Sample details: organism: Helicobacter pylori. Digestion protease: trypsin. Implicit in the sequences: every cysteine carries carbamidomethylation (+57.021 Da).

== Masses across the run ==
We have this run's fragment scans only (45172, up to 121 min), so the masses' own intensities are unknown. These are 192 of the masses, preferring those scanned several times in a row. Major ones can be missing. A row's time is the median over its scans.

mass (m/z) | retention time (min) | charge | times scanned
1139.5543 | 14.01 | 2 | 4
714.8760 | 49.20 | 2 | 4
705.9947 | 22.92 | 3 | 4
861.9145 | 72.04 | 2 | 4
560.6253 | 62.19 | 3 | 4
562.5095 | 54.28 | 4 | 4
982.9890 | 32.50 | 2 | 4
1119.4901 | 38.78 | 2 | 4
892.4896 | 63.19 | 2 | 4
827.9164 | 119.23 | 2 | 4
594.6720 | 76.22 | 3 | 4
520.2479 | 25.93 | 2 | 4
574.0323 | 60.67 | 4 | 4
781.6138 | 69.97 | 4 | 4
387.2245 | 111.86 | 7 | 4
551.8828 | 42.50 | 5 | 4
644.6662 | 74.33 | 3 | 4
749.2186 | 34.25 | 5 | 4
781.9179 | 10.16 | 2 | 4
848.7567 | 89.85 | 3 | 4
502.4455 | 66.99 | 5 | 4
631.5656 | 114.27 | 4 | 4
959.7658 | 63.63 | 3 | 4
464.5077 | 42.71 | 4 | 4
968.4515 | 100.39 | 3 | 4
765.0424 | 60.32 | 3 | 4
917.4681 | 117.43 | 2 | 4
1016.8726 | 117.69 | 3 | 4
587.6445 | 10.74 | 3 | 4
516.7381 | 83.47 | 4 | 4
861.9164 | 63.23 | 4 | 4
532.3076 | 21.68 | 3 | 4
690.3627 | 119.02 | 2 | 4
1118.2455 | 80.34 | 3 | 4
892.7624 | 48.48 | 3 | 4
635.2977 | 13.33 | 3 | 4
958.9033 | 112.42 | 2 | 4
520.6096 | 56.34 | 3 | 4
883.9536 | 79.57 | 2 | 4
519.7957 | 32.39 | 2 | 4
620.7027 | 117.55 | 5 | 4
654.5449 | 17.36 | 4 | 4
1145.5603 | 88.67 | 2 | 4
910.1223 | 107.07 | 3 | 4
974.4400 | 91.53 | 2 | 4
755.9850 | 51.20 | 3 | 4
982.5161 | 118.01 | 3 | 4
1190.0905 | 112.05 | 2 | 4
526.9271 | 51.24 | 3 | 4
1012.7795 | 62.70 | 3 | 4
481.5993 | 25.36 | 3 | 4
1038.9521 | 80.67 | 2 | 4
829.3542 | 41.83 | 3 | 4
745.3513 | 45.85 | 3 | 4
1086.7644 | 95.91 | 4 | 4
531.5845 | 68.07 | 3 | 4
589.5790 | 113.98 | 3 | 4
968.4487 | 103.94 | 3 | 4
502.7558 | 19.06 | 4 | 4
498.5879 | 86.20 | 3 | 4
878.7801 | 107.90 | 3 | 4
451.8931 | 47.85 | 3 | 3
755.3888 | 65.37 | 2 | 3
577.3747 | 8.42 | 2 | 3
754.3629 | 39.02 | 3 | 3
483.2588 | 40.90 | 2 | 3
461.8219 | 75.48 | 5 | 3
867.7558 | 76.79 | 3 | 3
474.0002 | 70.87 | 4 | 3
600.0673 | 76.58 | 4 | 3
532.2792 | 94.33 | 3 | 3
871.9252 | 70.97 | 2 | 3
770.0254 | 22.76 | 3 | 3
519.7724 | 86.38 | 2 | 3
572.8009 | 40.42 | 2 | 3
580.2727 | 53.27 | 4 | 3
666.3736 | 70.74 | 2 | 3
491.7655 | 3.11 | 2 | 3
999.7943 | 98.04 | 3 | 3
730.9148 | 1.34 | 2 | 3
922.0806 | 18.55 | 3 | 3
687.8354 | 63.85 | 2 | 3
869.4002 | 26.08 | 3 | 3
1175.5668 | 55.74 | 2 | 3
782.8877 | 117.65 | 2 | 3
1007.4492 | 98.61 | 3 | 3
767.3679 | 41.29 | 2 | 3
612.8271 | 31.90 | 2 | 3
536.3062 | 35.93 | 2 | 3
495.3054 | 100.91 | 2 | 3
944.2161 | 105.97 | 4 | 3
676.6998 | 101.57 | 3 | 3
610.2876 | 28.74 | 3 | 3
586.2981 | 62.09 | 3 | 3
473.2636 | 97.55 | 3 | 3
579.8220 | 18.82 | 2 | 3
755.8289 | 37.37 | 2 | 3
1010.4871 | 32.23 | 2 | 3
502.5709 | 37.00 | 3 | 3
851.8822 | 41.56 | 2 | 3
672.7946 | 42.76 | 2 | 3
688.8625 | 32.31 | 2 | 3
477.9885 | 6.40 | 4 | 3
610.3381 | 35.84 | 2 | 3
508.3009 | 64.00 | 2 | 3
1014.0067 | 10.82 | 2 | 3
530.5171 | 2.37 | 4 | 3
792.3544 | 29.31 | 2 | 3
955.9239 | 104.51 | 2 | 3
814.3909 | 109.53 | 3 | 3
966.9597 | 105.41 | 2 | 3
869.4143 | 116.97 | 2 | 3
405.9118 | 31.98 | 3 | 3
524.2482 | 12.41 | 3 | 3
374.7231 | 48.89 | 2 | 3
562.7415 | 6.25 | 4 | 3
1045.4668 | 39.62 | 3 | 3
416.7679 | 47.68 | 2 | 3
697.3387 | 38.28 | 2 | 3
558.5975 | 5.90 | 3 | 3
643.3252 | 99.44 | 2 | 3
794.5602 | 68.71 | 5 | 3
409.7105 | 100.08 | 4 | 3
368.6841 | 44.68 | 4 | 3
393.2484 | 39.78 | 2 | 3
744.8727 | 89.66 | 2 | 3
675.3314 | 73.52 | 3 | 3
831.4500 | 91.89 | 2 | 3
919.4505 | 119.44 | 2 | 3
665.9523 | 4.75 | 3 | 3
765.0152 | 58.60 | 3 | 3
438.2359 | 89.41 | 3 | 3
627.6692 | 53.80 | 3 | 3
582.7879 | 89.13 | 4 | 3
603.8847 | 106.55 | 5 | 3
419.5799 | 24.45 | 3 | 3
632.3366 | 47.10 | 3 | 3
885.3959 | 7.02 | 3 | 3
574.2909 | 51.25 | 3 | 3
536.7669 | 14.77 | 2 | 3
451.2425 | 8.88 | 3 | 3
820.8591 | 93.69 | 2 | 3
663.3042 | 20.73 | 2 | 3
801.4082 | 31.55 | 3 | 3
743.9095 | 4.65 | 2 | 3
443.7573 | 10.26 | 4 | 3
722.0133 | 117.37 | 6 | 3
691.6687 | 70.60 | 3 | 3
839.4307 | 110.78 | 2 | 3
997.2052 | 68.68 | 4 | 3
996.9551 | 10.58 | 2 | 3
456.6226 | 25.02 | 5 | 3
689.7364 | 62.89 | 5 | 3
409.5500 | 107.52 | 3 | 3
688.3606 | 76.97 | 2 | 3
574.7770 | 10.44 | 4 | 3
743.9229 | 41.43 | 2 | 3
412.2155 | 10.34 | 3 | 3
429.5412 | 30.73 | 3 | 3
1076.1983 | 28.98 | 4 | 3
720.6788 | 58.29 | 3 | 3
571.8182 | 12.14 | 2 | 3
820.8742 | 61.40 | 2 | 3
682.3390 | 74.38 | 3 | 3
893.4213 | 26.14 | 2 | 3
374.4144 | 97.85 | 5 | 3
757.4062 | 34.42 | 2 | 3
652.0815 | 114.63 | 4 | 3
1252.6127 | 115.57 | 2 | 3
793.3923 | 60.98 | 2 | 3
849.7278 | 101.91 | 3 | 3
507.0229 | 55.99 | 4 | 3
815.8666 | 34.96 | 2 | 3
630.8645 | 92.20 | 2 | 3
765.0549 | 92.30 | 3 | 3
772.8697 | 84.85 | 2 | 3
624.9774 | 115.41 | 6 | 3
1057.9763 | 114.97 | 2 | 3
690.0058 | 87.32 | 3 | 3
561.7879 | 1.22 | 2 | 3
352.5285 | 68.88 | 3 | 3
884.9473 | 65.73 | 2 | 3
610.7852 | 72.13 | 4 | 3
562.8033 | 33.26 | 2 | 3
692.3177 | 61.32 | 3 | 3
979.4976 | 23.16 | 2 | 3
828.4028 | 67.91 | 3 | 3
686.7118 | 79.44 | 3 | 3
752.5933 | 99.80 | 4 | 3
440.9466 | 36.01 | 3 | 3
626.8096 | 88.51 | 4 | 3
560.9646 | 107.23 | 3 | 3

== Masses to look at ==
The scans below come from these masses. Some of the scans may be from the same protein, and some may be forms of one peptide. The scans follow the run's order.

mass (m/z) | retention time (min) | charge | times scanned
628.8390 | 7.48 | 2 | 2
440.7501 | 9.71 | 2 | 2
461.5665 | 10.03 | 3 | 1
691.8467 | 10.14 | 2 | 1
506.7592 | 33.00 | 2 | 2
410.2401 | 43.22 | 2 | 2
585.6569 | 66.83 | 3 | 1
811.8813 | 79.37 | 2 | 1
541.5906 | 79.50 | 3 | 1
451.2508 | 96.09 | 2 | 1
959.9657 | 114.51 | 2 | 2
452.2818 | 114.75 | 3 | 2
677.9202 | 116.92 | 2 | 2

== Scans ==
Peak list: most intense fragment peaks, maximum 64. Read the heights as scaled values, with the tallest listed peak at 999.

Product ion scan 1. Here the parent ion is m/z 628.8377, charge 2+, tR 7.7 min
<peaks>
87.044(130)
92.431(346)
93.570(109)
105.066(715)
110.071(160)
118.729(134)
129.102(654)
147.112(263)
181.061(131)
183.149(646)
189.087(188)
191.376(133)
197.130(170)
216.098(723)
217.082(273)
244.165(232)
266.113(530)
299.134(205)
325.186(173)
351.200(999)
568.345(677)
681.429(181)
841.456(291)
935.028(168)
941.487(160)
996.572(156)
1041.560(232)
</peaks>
Putative peptide: SQTVCLPLNPK
Match probability: 99%
From: TonB-dependent receptor family protein (F7218_07865, A0A7K1P211)
Interpreted peaks:
129.102 → y1-H2O
147.112 → y1
216.098 → b2
244.165 → y2
299.134 → b3-H2O
325.186 → internal PLN
568.345 → y5
681.429 → y6
841.456 → y7

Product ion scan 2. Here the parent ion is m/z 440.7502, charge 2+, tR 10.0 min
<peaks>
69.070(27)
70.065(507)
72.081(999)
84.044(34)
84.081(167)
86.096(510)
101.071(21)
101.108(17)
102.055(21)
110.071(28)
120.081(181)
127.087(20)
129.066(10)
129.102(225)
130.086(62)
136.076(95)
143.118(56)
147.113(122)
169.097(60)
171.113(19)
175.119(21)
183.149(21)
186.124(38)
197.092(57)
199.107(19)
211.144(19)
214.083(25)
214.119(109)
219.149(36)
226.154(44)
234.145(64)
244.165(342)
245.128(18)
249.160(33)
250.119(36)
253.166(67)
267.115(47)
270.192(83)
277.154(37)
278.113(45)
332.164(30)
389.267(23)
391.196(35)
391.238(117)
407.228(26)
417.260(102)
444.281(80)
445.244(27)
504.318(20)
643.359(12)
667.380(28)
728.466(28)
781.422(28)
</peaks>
Putative peptide: VNYIFPK
Match probability: 50%
Other possibilities: VNYLFPK (prob. 50%)
The I/L forms fit the peaks equally well.
From: Cytosine-specific methyltransferase (EC547_00845, A0AB37V202)
Interpreted peaks (top candidate):
70.065 → imm(P)
72.081 → imm(V)
84.081 → imm(K-NH3)
86.096 → imm(L/I)
101.108 → imm(K)
120.081 → imm(F)
129.102 → y1-H2O
130.086 → y1-NH3
136.076 → imm(Y)
147.113 → y1
186.124 → a2
197.092 → b2-NH3
214.119 → b2
226.154 → y2-H2O
244.165 → y2
245.128 → internal FP
249.160 → internal YI-CO
250.119 → internal NY-CO
277.154 → internal YI
278.113 → internal NY
391.196 → internal NYI
391.238 → y3
504.318 → y4
667.380 → y5
781.422 → y6

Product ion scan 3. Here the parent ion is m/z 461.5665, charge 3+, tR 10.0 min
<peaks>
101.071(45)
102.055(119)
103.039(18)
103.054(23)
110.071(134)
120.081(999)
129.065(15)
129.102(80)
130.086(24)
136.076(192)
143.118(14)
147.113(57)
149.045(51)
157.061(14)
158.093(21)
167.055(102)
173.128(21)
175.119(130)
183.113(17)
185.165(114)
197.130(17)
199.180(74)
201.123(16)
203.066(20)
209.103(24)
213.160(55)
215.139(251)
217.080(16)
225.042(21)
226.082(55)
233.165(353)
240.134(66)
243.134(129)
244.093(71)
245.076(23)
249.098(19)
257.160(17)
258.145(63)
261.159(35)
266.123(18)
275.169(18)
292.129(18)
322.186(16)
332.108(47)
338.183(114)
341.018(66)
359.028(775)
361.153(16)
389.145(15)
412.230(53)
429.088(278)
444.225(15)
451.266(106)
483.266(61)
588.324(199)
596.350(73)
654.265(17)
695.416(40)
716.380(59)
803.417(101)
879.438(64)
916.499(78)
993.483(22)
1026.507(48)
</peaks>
Putative peptide: FIENYQHLYR
Match probability: 99%
From: Cytosine-specific methyltransferase (EC547_00845, A0AB37V202)
Interpreted peaks:
101.071 → imm(Q)
102.055 → imm(E)
110.071 → imm(H)
120.081 → imm(F)
136.076 → imm(Y)
158.093 → y1-NH3
175.119 → y1
226.082 → internal EN-H2O
233.165 → a2
244.093 → internal EN
261.159 → b2
266.123 → internal QH
292.129 → internal YQ
338.183 → y2
451.266 → y3
588.324 → y4
716.380 → y5
879.438 → y6
993.483 → y7
Likely co-fragmented peptide: IELSDEVLAHQK (3+), giving y1 147.113, b2 243.134, y2 275.169, y3 412.230, y4 483.266, y5 596.350, y6 695.416

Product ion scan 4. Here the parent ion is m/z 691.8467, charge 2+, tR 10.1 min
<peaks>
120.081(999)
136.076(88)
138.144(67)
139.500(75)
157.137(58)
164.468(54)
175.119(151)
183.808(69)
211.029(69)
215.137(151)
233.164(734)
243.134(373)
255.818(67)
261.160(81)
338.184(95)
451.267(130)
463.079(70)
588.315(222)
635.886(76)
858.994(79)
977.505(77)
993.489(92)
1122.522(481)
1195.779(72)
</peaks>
Same neutral mass as scan 3, in a different charge state and at about the same time. Shared peaks include that scan's b2, y1, y2, y3 and y7.
Putative peptide: FIENYQHLYR
Match probability: 99%
From: Cytosine-specific methyltransferase (EC547_00845, A0AB37V202)
Interpreted peaks:
120.081 → imm(F)
136.076 → imm(Y)
175.119 → y1
215.137 → internal IE-CO
233.164 → a2
243.134 → internal IE
261.160 → b2
338.184 → y2
451.267 → y3
993.489 → y7
1122.522 → y8

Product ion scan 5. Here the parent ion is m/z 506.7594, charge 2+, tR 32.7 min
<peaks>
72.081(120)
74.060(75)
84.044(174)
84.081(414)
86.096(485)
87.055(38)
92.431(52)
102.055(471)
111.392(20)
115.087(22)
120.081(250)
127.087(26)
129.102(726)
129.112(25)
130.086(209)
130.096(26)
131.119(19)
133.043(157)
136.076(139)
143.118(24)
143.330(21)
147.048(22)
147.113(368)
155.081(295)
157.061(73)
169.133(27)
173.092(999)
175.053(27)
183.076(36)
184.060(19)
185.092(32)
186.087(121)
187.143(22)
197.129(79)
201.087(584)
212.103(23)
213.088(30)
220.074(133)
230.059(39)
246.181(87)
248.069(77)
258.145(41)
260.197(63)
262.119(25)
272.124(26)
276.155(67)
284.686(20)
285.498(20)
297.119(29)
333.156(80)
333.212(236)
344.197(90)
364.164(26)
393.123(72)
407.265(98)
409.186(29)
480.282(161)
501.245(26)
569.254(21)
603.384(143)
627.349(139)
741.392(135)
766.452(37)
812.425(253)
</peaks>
Putative peptide: AEANFFSVK
Match probability: 99%
From: Sec translocon accessory complex subunit YajC (yajC, A0A7K1NZJ0)
Interpreted peaks:
72.081 → imm(V)
84.044 → imm(E-H2O)
84.081 → imm(K-NH3)
87.055 → imm(N)
102.055 → imm(E)
120.081 → imm(F)
129.102 → y1-H2O
130.086 → y1-NH3
147.113 → y1
173.092 → a2
183.076 → b2-H2O
186.087 → internal AN
201.087 → b2
246.181 → y2
262.119 → internal NF
272.124 → b3
333.156 → internal ANF
333.212 → y3
409.186 → internal NFF
480.282 → y4
627.349 → y5
741.392 → y6
812.425 → y7

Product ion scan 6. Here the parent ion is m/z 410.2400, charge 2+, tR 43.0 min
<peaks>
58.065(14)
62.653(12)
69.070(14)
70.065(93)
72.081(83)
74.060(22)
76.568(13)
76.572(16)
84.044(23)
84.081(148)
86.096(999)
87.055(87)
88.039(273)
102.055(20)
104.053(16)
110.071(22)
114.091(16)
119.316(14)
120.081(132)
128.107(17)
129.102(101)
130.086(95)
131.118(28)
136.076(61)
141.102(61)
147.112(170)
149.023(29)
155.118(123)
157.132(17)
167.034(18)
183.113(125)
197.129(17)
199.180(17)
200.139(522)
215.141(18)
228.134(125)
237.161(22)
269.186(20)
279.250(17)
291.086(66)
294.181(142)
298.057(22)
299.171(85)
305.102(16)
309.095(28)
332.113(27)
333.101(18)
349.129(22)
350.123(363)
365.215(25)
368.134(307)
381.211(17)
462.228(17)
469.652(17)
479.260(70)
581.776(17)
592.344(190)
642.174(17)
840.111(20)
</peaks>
Putative peptide: NILNAFK
Match probability: 98%
From: Cytosine-specific methyltransferase (EC547_00845, A0AB37V202)
Interpreted peaks:
84.081 → imm(K-NH3)
86.096 → imm(L/I)
87.055 → a1
120.081 → imm(F)
129.102 → y1-H2O
130.086 → y1-NH3
147.112 → y1
200.139 → a2
228.134 → b2
294.181 → y2
299.171 → internal LNA
365.215 → y3
479.260 → y4
592.344 → y5

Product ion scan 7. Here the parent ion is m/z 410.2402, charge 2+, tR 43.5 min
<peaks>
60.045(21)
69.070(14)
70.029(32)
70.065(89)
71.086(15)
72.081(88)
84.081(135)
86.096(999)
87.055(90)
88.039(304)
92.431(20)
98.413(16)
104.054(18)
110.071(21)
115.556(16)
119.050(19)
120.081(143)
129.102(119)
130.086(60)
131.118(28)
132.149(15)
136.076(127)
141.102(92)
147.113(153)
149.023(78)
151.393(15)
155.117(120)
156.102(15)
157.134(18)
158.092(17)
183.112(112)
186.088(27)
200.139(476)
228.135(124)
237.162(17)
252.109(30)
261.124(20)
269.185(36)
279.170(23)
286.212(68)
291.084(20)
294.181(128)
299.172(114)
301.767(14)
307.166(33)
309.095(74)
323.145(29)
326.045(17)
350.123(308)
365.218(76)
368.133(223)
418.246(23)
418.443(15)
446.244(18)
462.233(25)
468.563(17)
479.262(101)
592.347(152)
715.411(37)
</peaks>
The same precursor as scan 6. Recurring here: that scan's b2, y1, y2, y3, y4 and y5.
Putative peptide: NILNAFK
Match probability: 99%
From: Cytosine-specific methyltransferase (EC547_00845, A0AB37V202)
Interpreted peaks:
84.081 → imm(K-NH3)
86.096 → imm(L/I)
87.055 → a1
120.081 → imm(F)
129.102 → y1-H2O
130.086 → y1-NH3
147.113 → y1
158.092 → internal NA-CO
186.088 → internal NA
200.139 → a2
228.135 → b2
294.181 → y2
299.172 → internal LNA
365.218 → y3
462.233 → y4-NH3
479.262 → y4
592.347 → y5

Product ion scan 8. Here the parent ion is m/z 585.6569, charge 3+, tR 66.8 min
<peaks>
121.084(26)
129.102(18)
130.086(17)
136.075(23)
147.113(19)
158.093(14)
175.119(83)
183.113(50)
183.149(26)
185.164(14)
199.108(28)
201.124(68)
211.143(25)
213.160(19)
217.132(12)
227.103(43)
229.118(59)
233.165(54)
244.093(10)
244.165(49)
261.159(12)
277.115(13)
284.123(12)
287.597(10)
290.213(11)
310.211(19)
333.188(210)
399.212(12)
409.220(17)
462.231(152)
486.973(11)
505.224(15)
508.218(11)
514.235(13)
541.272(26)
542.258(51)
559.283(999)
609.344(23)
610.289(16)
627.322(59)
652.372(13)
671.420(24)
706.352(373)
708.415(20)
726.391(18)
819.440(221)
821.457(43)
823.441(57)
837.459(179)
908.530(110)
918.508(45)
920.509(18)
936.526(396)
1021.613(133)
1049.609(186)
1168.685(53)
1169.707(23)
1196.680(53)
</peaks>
Putative peptide: LDQNRPLVIFPEGTR
Match probability: 99%
From: 1-acyl-sn-glycerol-3-phosphate acyltransferase (BCM300_01290, A0A238GWV6)
Interpreted peaks:
158.093 → y1-NH3
175.119 → y1
183.149 → internal PL-CO
185.164 → internal LV-CO
199.108 → internal PE-CO
201.124 → a2
211.143 → internal PL
213.160 → internal LV
227.103 → internal PE
229.118 → b2
233.165 → internal IF-CO
244.093 → internal DQ
261.159 → internal IF
284.123 → internal PEG
310.211 → internal PLV
333.188 → y3
399.212 → internal QNR
462.231 → y4
514.235 → internal DQNR
541.272 → y5-H2O
542.258 → y5-NH3
559.283 → y5
610.289 → b5-NH3
627.322 → b5
706.352 → y6
819.440 → y7
837.459 → b7
908.530 → a8
918.508 → y8
936.526 → b8
1021.613 → a9
1049.609 → b9
1168.685 → a10
1196.680 → b10

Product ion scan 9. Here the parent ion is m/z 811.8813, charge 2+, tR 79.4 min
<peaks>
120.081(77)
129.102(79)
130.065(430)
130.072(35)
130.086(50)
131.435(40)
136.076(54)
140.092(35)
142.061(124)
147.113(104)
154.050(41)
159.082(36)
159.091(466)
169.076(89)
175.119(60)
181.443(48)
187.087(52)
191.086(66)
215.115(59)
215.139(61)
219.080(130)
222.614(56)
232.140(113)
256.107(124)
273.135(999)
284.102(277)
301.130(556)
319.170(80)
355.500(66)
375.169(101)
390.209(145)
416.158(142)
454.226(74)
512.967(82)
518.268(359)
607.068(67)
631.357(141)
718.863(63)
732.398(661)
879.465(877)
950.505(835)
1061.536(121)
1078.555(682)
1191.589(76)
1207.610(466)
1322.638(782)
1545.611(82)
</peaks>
Putative peptide: NWDEQAFTIQASGR
Match probability: 99%
From: Cytosine-specific methyltransferase (EC547_00845, A0AB37V202)
Interpreted peaks:
120.081 → imm(F)
159.091 → imm(W)
175.119 → y1
215.115 → y2-NH3
215.139 → internal TI
232.140 → y2
273.135 → a2
284.102 → b2-NH3
301.130 → b2
319.170 → y3
390.209 → y4
416.158 → b3
518.268 → y5
631.357 → y6
732.398 → y7
879.465 → y8
950.505 → y9
1061.536 → y10-NH3
1078.555 → y10
1207.610 → y11
1322.638 → y12

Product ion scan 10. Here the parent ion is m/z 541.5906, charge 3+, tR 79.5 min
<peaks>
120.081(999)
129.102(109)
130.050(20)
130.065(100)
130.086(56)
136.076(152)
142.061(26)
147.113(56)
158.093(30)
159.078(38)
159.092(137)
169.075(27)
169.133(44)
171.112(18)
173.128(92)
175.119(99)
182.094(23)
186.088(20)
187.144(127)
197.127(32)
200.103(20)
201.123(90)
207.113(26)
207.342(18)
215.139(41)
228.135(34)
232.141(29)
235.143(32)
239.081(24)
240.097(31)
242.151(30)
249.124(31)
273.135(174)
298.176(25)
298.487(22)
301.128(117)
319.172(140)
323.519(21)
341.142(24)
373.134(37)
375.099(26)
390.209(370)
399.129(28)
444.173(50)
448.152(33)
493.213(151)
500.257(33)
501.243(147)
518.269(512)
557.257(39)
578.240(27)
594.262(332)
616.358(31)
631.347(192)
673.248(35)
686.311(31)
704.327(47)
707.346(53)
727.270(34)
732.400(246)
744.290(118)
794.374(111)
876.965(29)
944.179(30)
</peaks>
The same neutral mass as scan 9, at another charge and at about the same time. Shared peaks include that scan's b2, y1, y2, y3, y4, y5, y6 and y7.
Putative peptide: NWDEQAFTIQASGR
Match probability: 99%
From: Cytosine-specific methyltransferase (EC547_00845, A0AB37V202)
Interpreted peaks:
120.081 → imm(F)
158.093 → y1-NH3
159.078 → internal AS
159.092 → imm(W)
175.119 → y1
187.144 → internal TI-CO
197.127 → internal TI-H2O
200.103 → internal QA
215.139 → internal TI
232.141 → y2
242.151 → internal IQ
249.124 → internal FT
273.135 → a2
301.128 → b2
319.172 → y3
373.134 → internal DEQ
390.209 → y4
399.129 → b3-NH3
444.173 → internal DEQA
500.257 → y5-H2O
501.243 → y5-NH3
518.269 → y5
631.347 → y6
673.248 → b5
727.270 → b6-NH3
732.400 → y7
744.290 → b6

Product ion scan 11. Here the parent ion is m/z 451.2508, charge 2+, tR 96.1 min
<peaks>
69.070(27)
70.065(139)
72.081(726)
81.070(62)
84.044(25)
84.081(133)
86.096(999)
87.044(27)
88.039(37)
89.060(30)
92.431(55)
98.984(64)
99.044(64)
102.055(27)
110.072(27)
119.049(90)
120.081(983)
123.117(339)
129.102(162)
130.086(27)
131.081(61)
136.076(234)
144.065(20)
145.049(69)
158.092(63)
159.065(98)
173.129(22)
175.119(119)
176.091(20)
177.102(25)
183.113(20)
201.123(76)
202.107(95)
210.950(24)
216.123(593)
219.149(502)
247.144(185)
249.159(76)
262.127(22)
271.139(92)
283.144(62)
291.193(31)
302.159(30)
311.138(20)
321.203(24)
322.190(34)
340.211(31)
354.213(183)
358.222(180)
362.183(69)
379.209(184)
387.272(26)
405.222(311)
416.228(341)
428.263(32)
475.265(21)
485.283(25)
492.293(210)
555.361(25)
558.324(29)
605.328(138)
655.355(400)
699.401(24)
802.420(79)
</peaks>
Putative peptide: VFYIGFR
Match probability: 99%
From: Cytosine-specific methyltransferase (EC547_00845, A0AB37V202)
Interpreted peaks:
72.081 → imm(V)
86.096 → imm(L/I)
120.081 → imm(F)
136.076 → imm(Y)
158.092 → y1-NH3
175.119 → y1
219.149 → a2
247.144 → b2
283.144 → internal FY-CO
311.138 → internal FY
322.190 → y2
362.183 → y3-NH3
379.209 → y3
475.265 → y4-NH3
492.293 → y4
655.355 → y5
802.420 → y6

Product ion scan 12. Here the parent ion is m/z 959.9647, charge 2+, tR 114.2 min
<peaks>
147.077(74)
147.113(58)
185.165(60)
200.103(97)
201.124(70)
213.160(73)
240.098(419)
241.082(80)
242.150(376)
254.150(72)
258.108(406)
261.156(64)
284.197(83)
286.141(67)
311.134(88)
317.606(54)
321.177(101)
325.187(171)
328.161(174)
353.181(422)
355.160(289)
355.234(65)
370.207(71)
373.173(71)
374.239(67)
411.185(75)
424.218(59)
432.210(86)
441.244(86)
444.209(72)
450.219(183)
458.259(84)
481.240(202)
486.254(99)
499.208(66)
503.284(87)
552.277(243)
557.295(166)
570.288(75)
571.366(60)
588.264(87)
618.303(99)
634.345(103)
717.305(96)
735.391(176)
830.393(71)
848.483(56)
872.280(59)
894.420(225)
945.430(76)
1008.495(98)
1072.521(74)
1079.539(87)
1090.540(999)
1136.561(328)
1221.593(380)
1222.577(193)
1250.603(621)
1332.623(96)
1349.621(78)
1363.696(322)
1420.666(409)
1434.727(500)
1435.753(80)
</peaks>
Putative peptide: EQLQAQMPVFEDELNK
Match probability: 99%
From: ATP F0F1 synthase subunit B (DB721_05910, A0A2T6SUK7)
Interpreted peaks:
147.113 → y1
200.103 → internal QA
240.098 → b2-H2O
241.082 → b2-NH3
242.150 → internal QL
258.108 → b2
261.156 → y2
328.161 → internal QAQ
353.181 → b3-H2O
370.207 → internal QLQ
374.239 → y3
441.244 → internal QLQA
481.240 → b4-H2O
486.254 → y4-NH3
503.284 → y4
552.277 → b5-H2O
570.288 → b5
588.264 → internal PVFED
618.303 → y5
717.305 → internal PVFEDE
894.420 → y7
1008.495 → b9-NH3
1072.521 → y9-H2O
1090.540 → y9
1221.593 → y10
1332.623 → y11-NH3
1349.621 → y11
1420.666 → y12
Likely co-fragmented peptide: LGDSIAINGACLTAIESSK (2+), giving b3 286.141, y3 321.177, b4 373.173, y4 450.219, b6 557.295, y7 735.391, y10 1079.539, y11 1136.561, y12 1250.603, y14 1434.727

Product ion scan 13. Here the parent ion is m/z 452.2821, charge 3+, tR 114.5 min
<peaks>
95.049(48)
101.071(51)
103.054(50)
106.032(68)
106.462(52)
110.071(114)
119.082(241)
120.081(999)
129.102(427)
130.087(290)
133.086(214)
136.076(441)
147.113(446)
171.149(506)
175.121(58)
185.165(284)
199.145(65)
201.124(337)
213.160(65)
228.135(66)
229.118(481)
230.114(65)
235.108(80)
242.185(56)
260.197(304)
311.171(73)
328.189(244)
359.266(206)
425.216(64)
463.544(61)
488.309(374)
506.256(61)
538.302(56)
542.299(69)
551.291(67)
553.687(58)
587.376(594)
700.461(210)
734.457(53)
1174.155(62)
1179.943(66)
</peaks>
Putative peptide: VVTQGGLIVEVLK
Match probability: 99%
From: Sec translocon accessory complex subunit YajC (yajC, A0A7K1NZJ0)
Interpreted peaks:
101.071 → imm(Q)
129.102 → y1-H2O
130.087 → y1-NH3
147.113 → y1
171.149 → a2
199.145 → b2
228.135 → internal GGL
242.185 → y2-H2O
260.197 → y2
328.189 → internal VEV
359.266 → y3
488.309 → y4
542.299 → b6
587.376 → y5
700.461 → y6

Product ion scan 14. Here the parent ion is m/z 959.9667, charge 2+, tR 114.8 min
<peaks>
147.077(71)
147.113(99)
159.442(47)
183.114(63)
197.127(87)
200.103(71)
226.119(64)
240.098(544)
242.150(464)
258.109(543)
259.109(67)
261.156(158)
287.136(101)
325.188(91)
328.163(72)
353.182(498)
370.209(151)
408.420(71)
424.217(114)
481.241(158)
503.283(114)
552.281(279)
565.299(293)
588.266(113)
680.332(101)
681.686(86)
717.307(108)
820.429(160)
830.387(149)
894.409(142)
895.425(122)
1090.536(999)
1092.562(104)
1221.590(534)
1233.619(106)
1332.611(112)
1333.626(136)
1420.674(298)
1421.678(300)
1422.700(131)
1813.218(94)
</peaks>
Same precursor as scan 12. Shared peaks include scan 12's b2, y1, y2, y4, y7, y9, y10 and y12.
Putative peptide: EQLQAQMPVFEDELNK
Match probability: 99%
From: ATP F0F1 synthase subunit B (DB721_05910, A0A2T6SUK7)
Interpreted peaks:
147.113 → y1
197.127 → internal PV
200.103 → internal QA
240.098 → b2-H2O
242.150 → internal QL
258.109 → b2
261.156 → y2
328.163 → internal QAQ
353.182 → b3-H2O
370.209 → internal QLQ
481.241 → b4-H2O
503.283 → y4
552.281 → b5-H2O
588.266 → internal PVFED
680.332 → b6-H2O
717.307 → internal PVFEDE
894.409 → y7
1090.536 → y9
1221.590 → y10
1332.611 → y11-NH3
1420.674 → y12
1421.678 → y12 isotope

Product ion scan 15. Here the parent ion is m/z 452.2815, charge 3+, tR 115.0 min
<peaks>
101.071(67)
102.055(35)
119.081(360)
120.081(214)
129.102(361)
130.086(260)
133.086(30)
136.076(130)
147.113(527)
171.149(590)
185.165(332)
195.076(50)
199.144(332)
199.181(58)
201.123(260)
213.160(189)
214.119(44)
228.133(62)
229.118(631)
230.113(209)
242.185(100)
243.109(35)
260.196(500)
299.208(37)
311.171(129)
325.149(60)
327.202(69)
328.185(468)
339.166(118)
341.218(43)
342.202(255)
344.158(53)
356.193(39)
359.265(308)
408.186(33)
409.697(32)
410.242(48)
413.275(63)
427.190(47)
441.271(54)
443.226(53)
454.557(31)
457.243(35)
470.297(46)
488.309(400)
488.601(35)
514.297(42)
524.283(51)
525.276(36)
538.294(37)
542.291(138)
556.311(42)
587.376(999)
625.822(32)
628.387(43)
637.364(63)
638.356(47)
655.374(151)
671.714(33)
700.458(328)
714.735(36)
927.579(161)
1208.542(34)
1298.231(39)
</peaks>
Same precursor as scan 13. Shared peaks include that scan's b2, b6, y1, y2, y3, y4, y5 and y6.
Putative peptide: VVTQGGLIVEVLK
Match probability: 98%
From: Sec translocon accessory complex subunit YajC (yajC, A0A7K1NZJ0)
Interpreted peaks:
101.071 → imm(Q)
102.055 → imm(E)
129.102 → y1-H2O
130.086 → y1-NH3
147.113 → y1
171.149 → a2
185.165 → internal IV-CO
199.144 → b2
201.123 → internal VT
213.160 → internal IV
228.133 → internal GGL
229.118 → internal VE
230.113 → internal TQ
242.185 → y2-H2O
243.109 → internal QGG
260.196 → y2
328.185 → internal VEV
341.218 → internal GGLI
342.202 → internal IVE
344.158 → internal TQGG
356.193 → internal QGGL
359.265 → y3
410.242 → b4-H2O
441.271 → internal IVEV
470.297 → y4-H2O
488.309 → y4
514.297 → a6
524.283 → b6-H2O
542.291 → b6
587.376 → y5
628.387 → y12^2
637.364 → b7-H2O
638.356 → b7-NH3
655.374 → b7
700.458 → y6
927.579 → y9

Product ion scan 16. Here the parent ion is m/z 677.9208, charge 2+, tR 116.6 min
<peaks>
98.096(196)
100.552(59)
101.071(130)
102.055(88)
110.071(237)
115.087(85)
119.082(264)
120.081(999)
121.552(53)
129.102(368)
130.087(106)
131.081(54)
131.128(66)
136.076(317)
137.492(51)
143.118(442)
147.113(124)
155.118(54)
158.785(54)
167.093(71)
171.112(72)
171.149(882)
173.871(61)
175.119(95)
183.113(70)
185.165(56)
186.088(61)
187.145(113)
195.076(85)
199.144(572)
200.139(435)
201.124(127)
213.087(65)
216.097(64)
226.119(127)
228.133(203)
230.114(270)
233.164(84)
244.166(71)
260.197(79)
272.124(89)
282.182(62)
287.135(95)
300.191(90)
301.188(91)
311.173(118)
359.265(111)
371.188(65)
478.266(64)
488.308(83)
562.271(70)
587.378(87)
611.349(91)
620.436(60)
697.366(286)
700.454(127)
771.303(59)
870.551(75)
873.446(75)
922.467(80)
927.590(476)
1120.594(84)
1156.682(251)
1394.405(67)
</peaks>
Same neutral mass as scan 13, in a different charge state, but 2 min later. The peaks in common include scan 13's b2, y1, y2, y3, y4, y5 and y6.
Putative peptide: VVTQGGLIVEVLK
Match probability: 99%
From: Sec translocon accessory complex subunit YajC (yajC, A0A7K1NZJ0)
Interpreted peaks:
101.071 → imm(Q)
102.055 → imm(E)
129.102 → y1-H2O
130.087 → y1-NH3
147.113 → y1
171.149 → a2
199.144 → b2
228.133 → internal GGL
260.197 → y2
282.182 → b3-H2O
287.135 → internal TQG
300.191 → b3
359.265 → y3
488.308 → y4
587.378 → y5
700.454 → y6
870.551 → y8
927.590 → y9
1156.682 → y11

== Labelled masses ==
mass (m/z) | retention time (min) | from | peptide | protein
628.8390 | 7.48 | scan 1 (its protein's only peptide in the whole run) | SQTVCLPLNPK | TonB-dependent receptor family protein (A0A7K1P211) (rests on one peptide)
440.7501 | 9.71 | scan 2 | VNYIFPK (I or L uncertain) | Cytosine-specific methyltransferase (A0AB37V202)
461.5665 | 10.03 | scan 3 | FIENYQHLYR | Cytosine-specific methyltransferase (A0AB37V202)
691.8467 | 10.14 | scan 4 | FIENYQHLYR | Cytosine-specific methyltransferase (A0AB37V202)
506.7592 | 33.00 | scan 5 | AEANFFSVK | yajC
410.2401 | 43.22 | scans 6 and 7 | NILNAFK | Cytosine-specific methyltransferase (A0AB37V202)
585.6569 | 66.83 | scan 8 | LDQNRPLVIFPEGTR | 1-acyl-sn-glycerol-3-phosphate acyltransferase (A0A238GWV6)
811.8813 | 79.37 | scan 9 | NWDEQAFTIQASGR | Cytosine-specific methyltransferase (A0AB37V202)
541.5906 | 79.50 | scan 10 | NWDEQAFTIQASGR | Cytosine-specific methyltransferase (A0AB37V202)
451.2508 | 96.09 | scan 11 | VFYIGFR | Cytosine-specific methyltransferase (A0AB37V202)
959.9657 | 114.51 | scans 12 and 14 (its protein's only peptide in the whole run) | EQLQAQMPVFEDELNK | ATP F0F1 synthase subunit B (A0A2T6SUK7) (rests on one peptide)
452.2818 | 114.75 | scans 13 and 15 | VVTQGGLIVEVLK | yajC
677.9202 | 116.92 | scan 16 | VVTQGGLIVEVLK | yajC

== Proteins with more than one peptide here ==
- Scans 2, 3, 4, 6, 7, 9, 10 and 11: 5 peptides of Cytosine-specific methyltransferase (EC547_00845, A0AB37V202). These scans cover residues 127-133, 158-164, 169-175, 232-245 and 266-275 of its 327 residues.
- Scans 5, 13, 15 and 16: 2 peptides of Sec translocon accessory complex subunit YajC (yajC, A0A7K1NZJ0). These scans cover residues 49-70 of its 97 residues.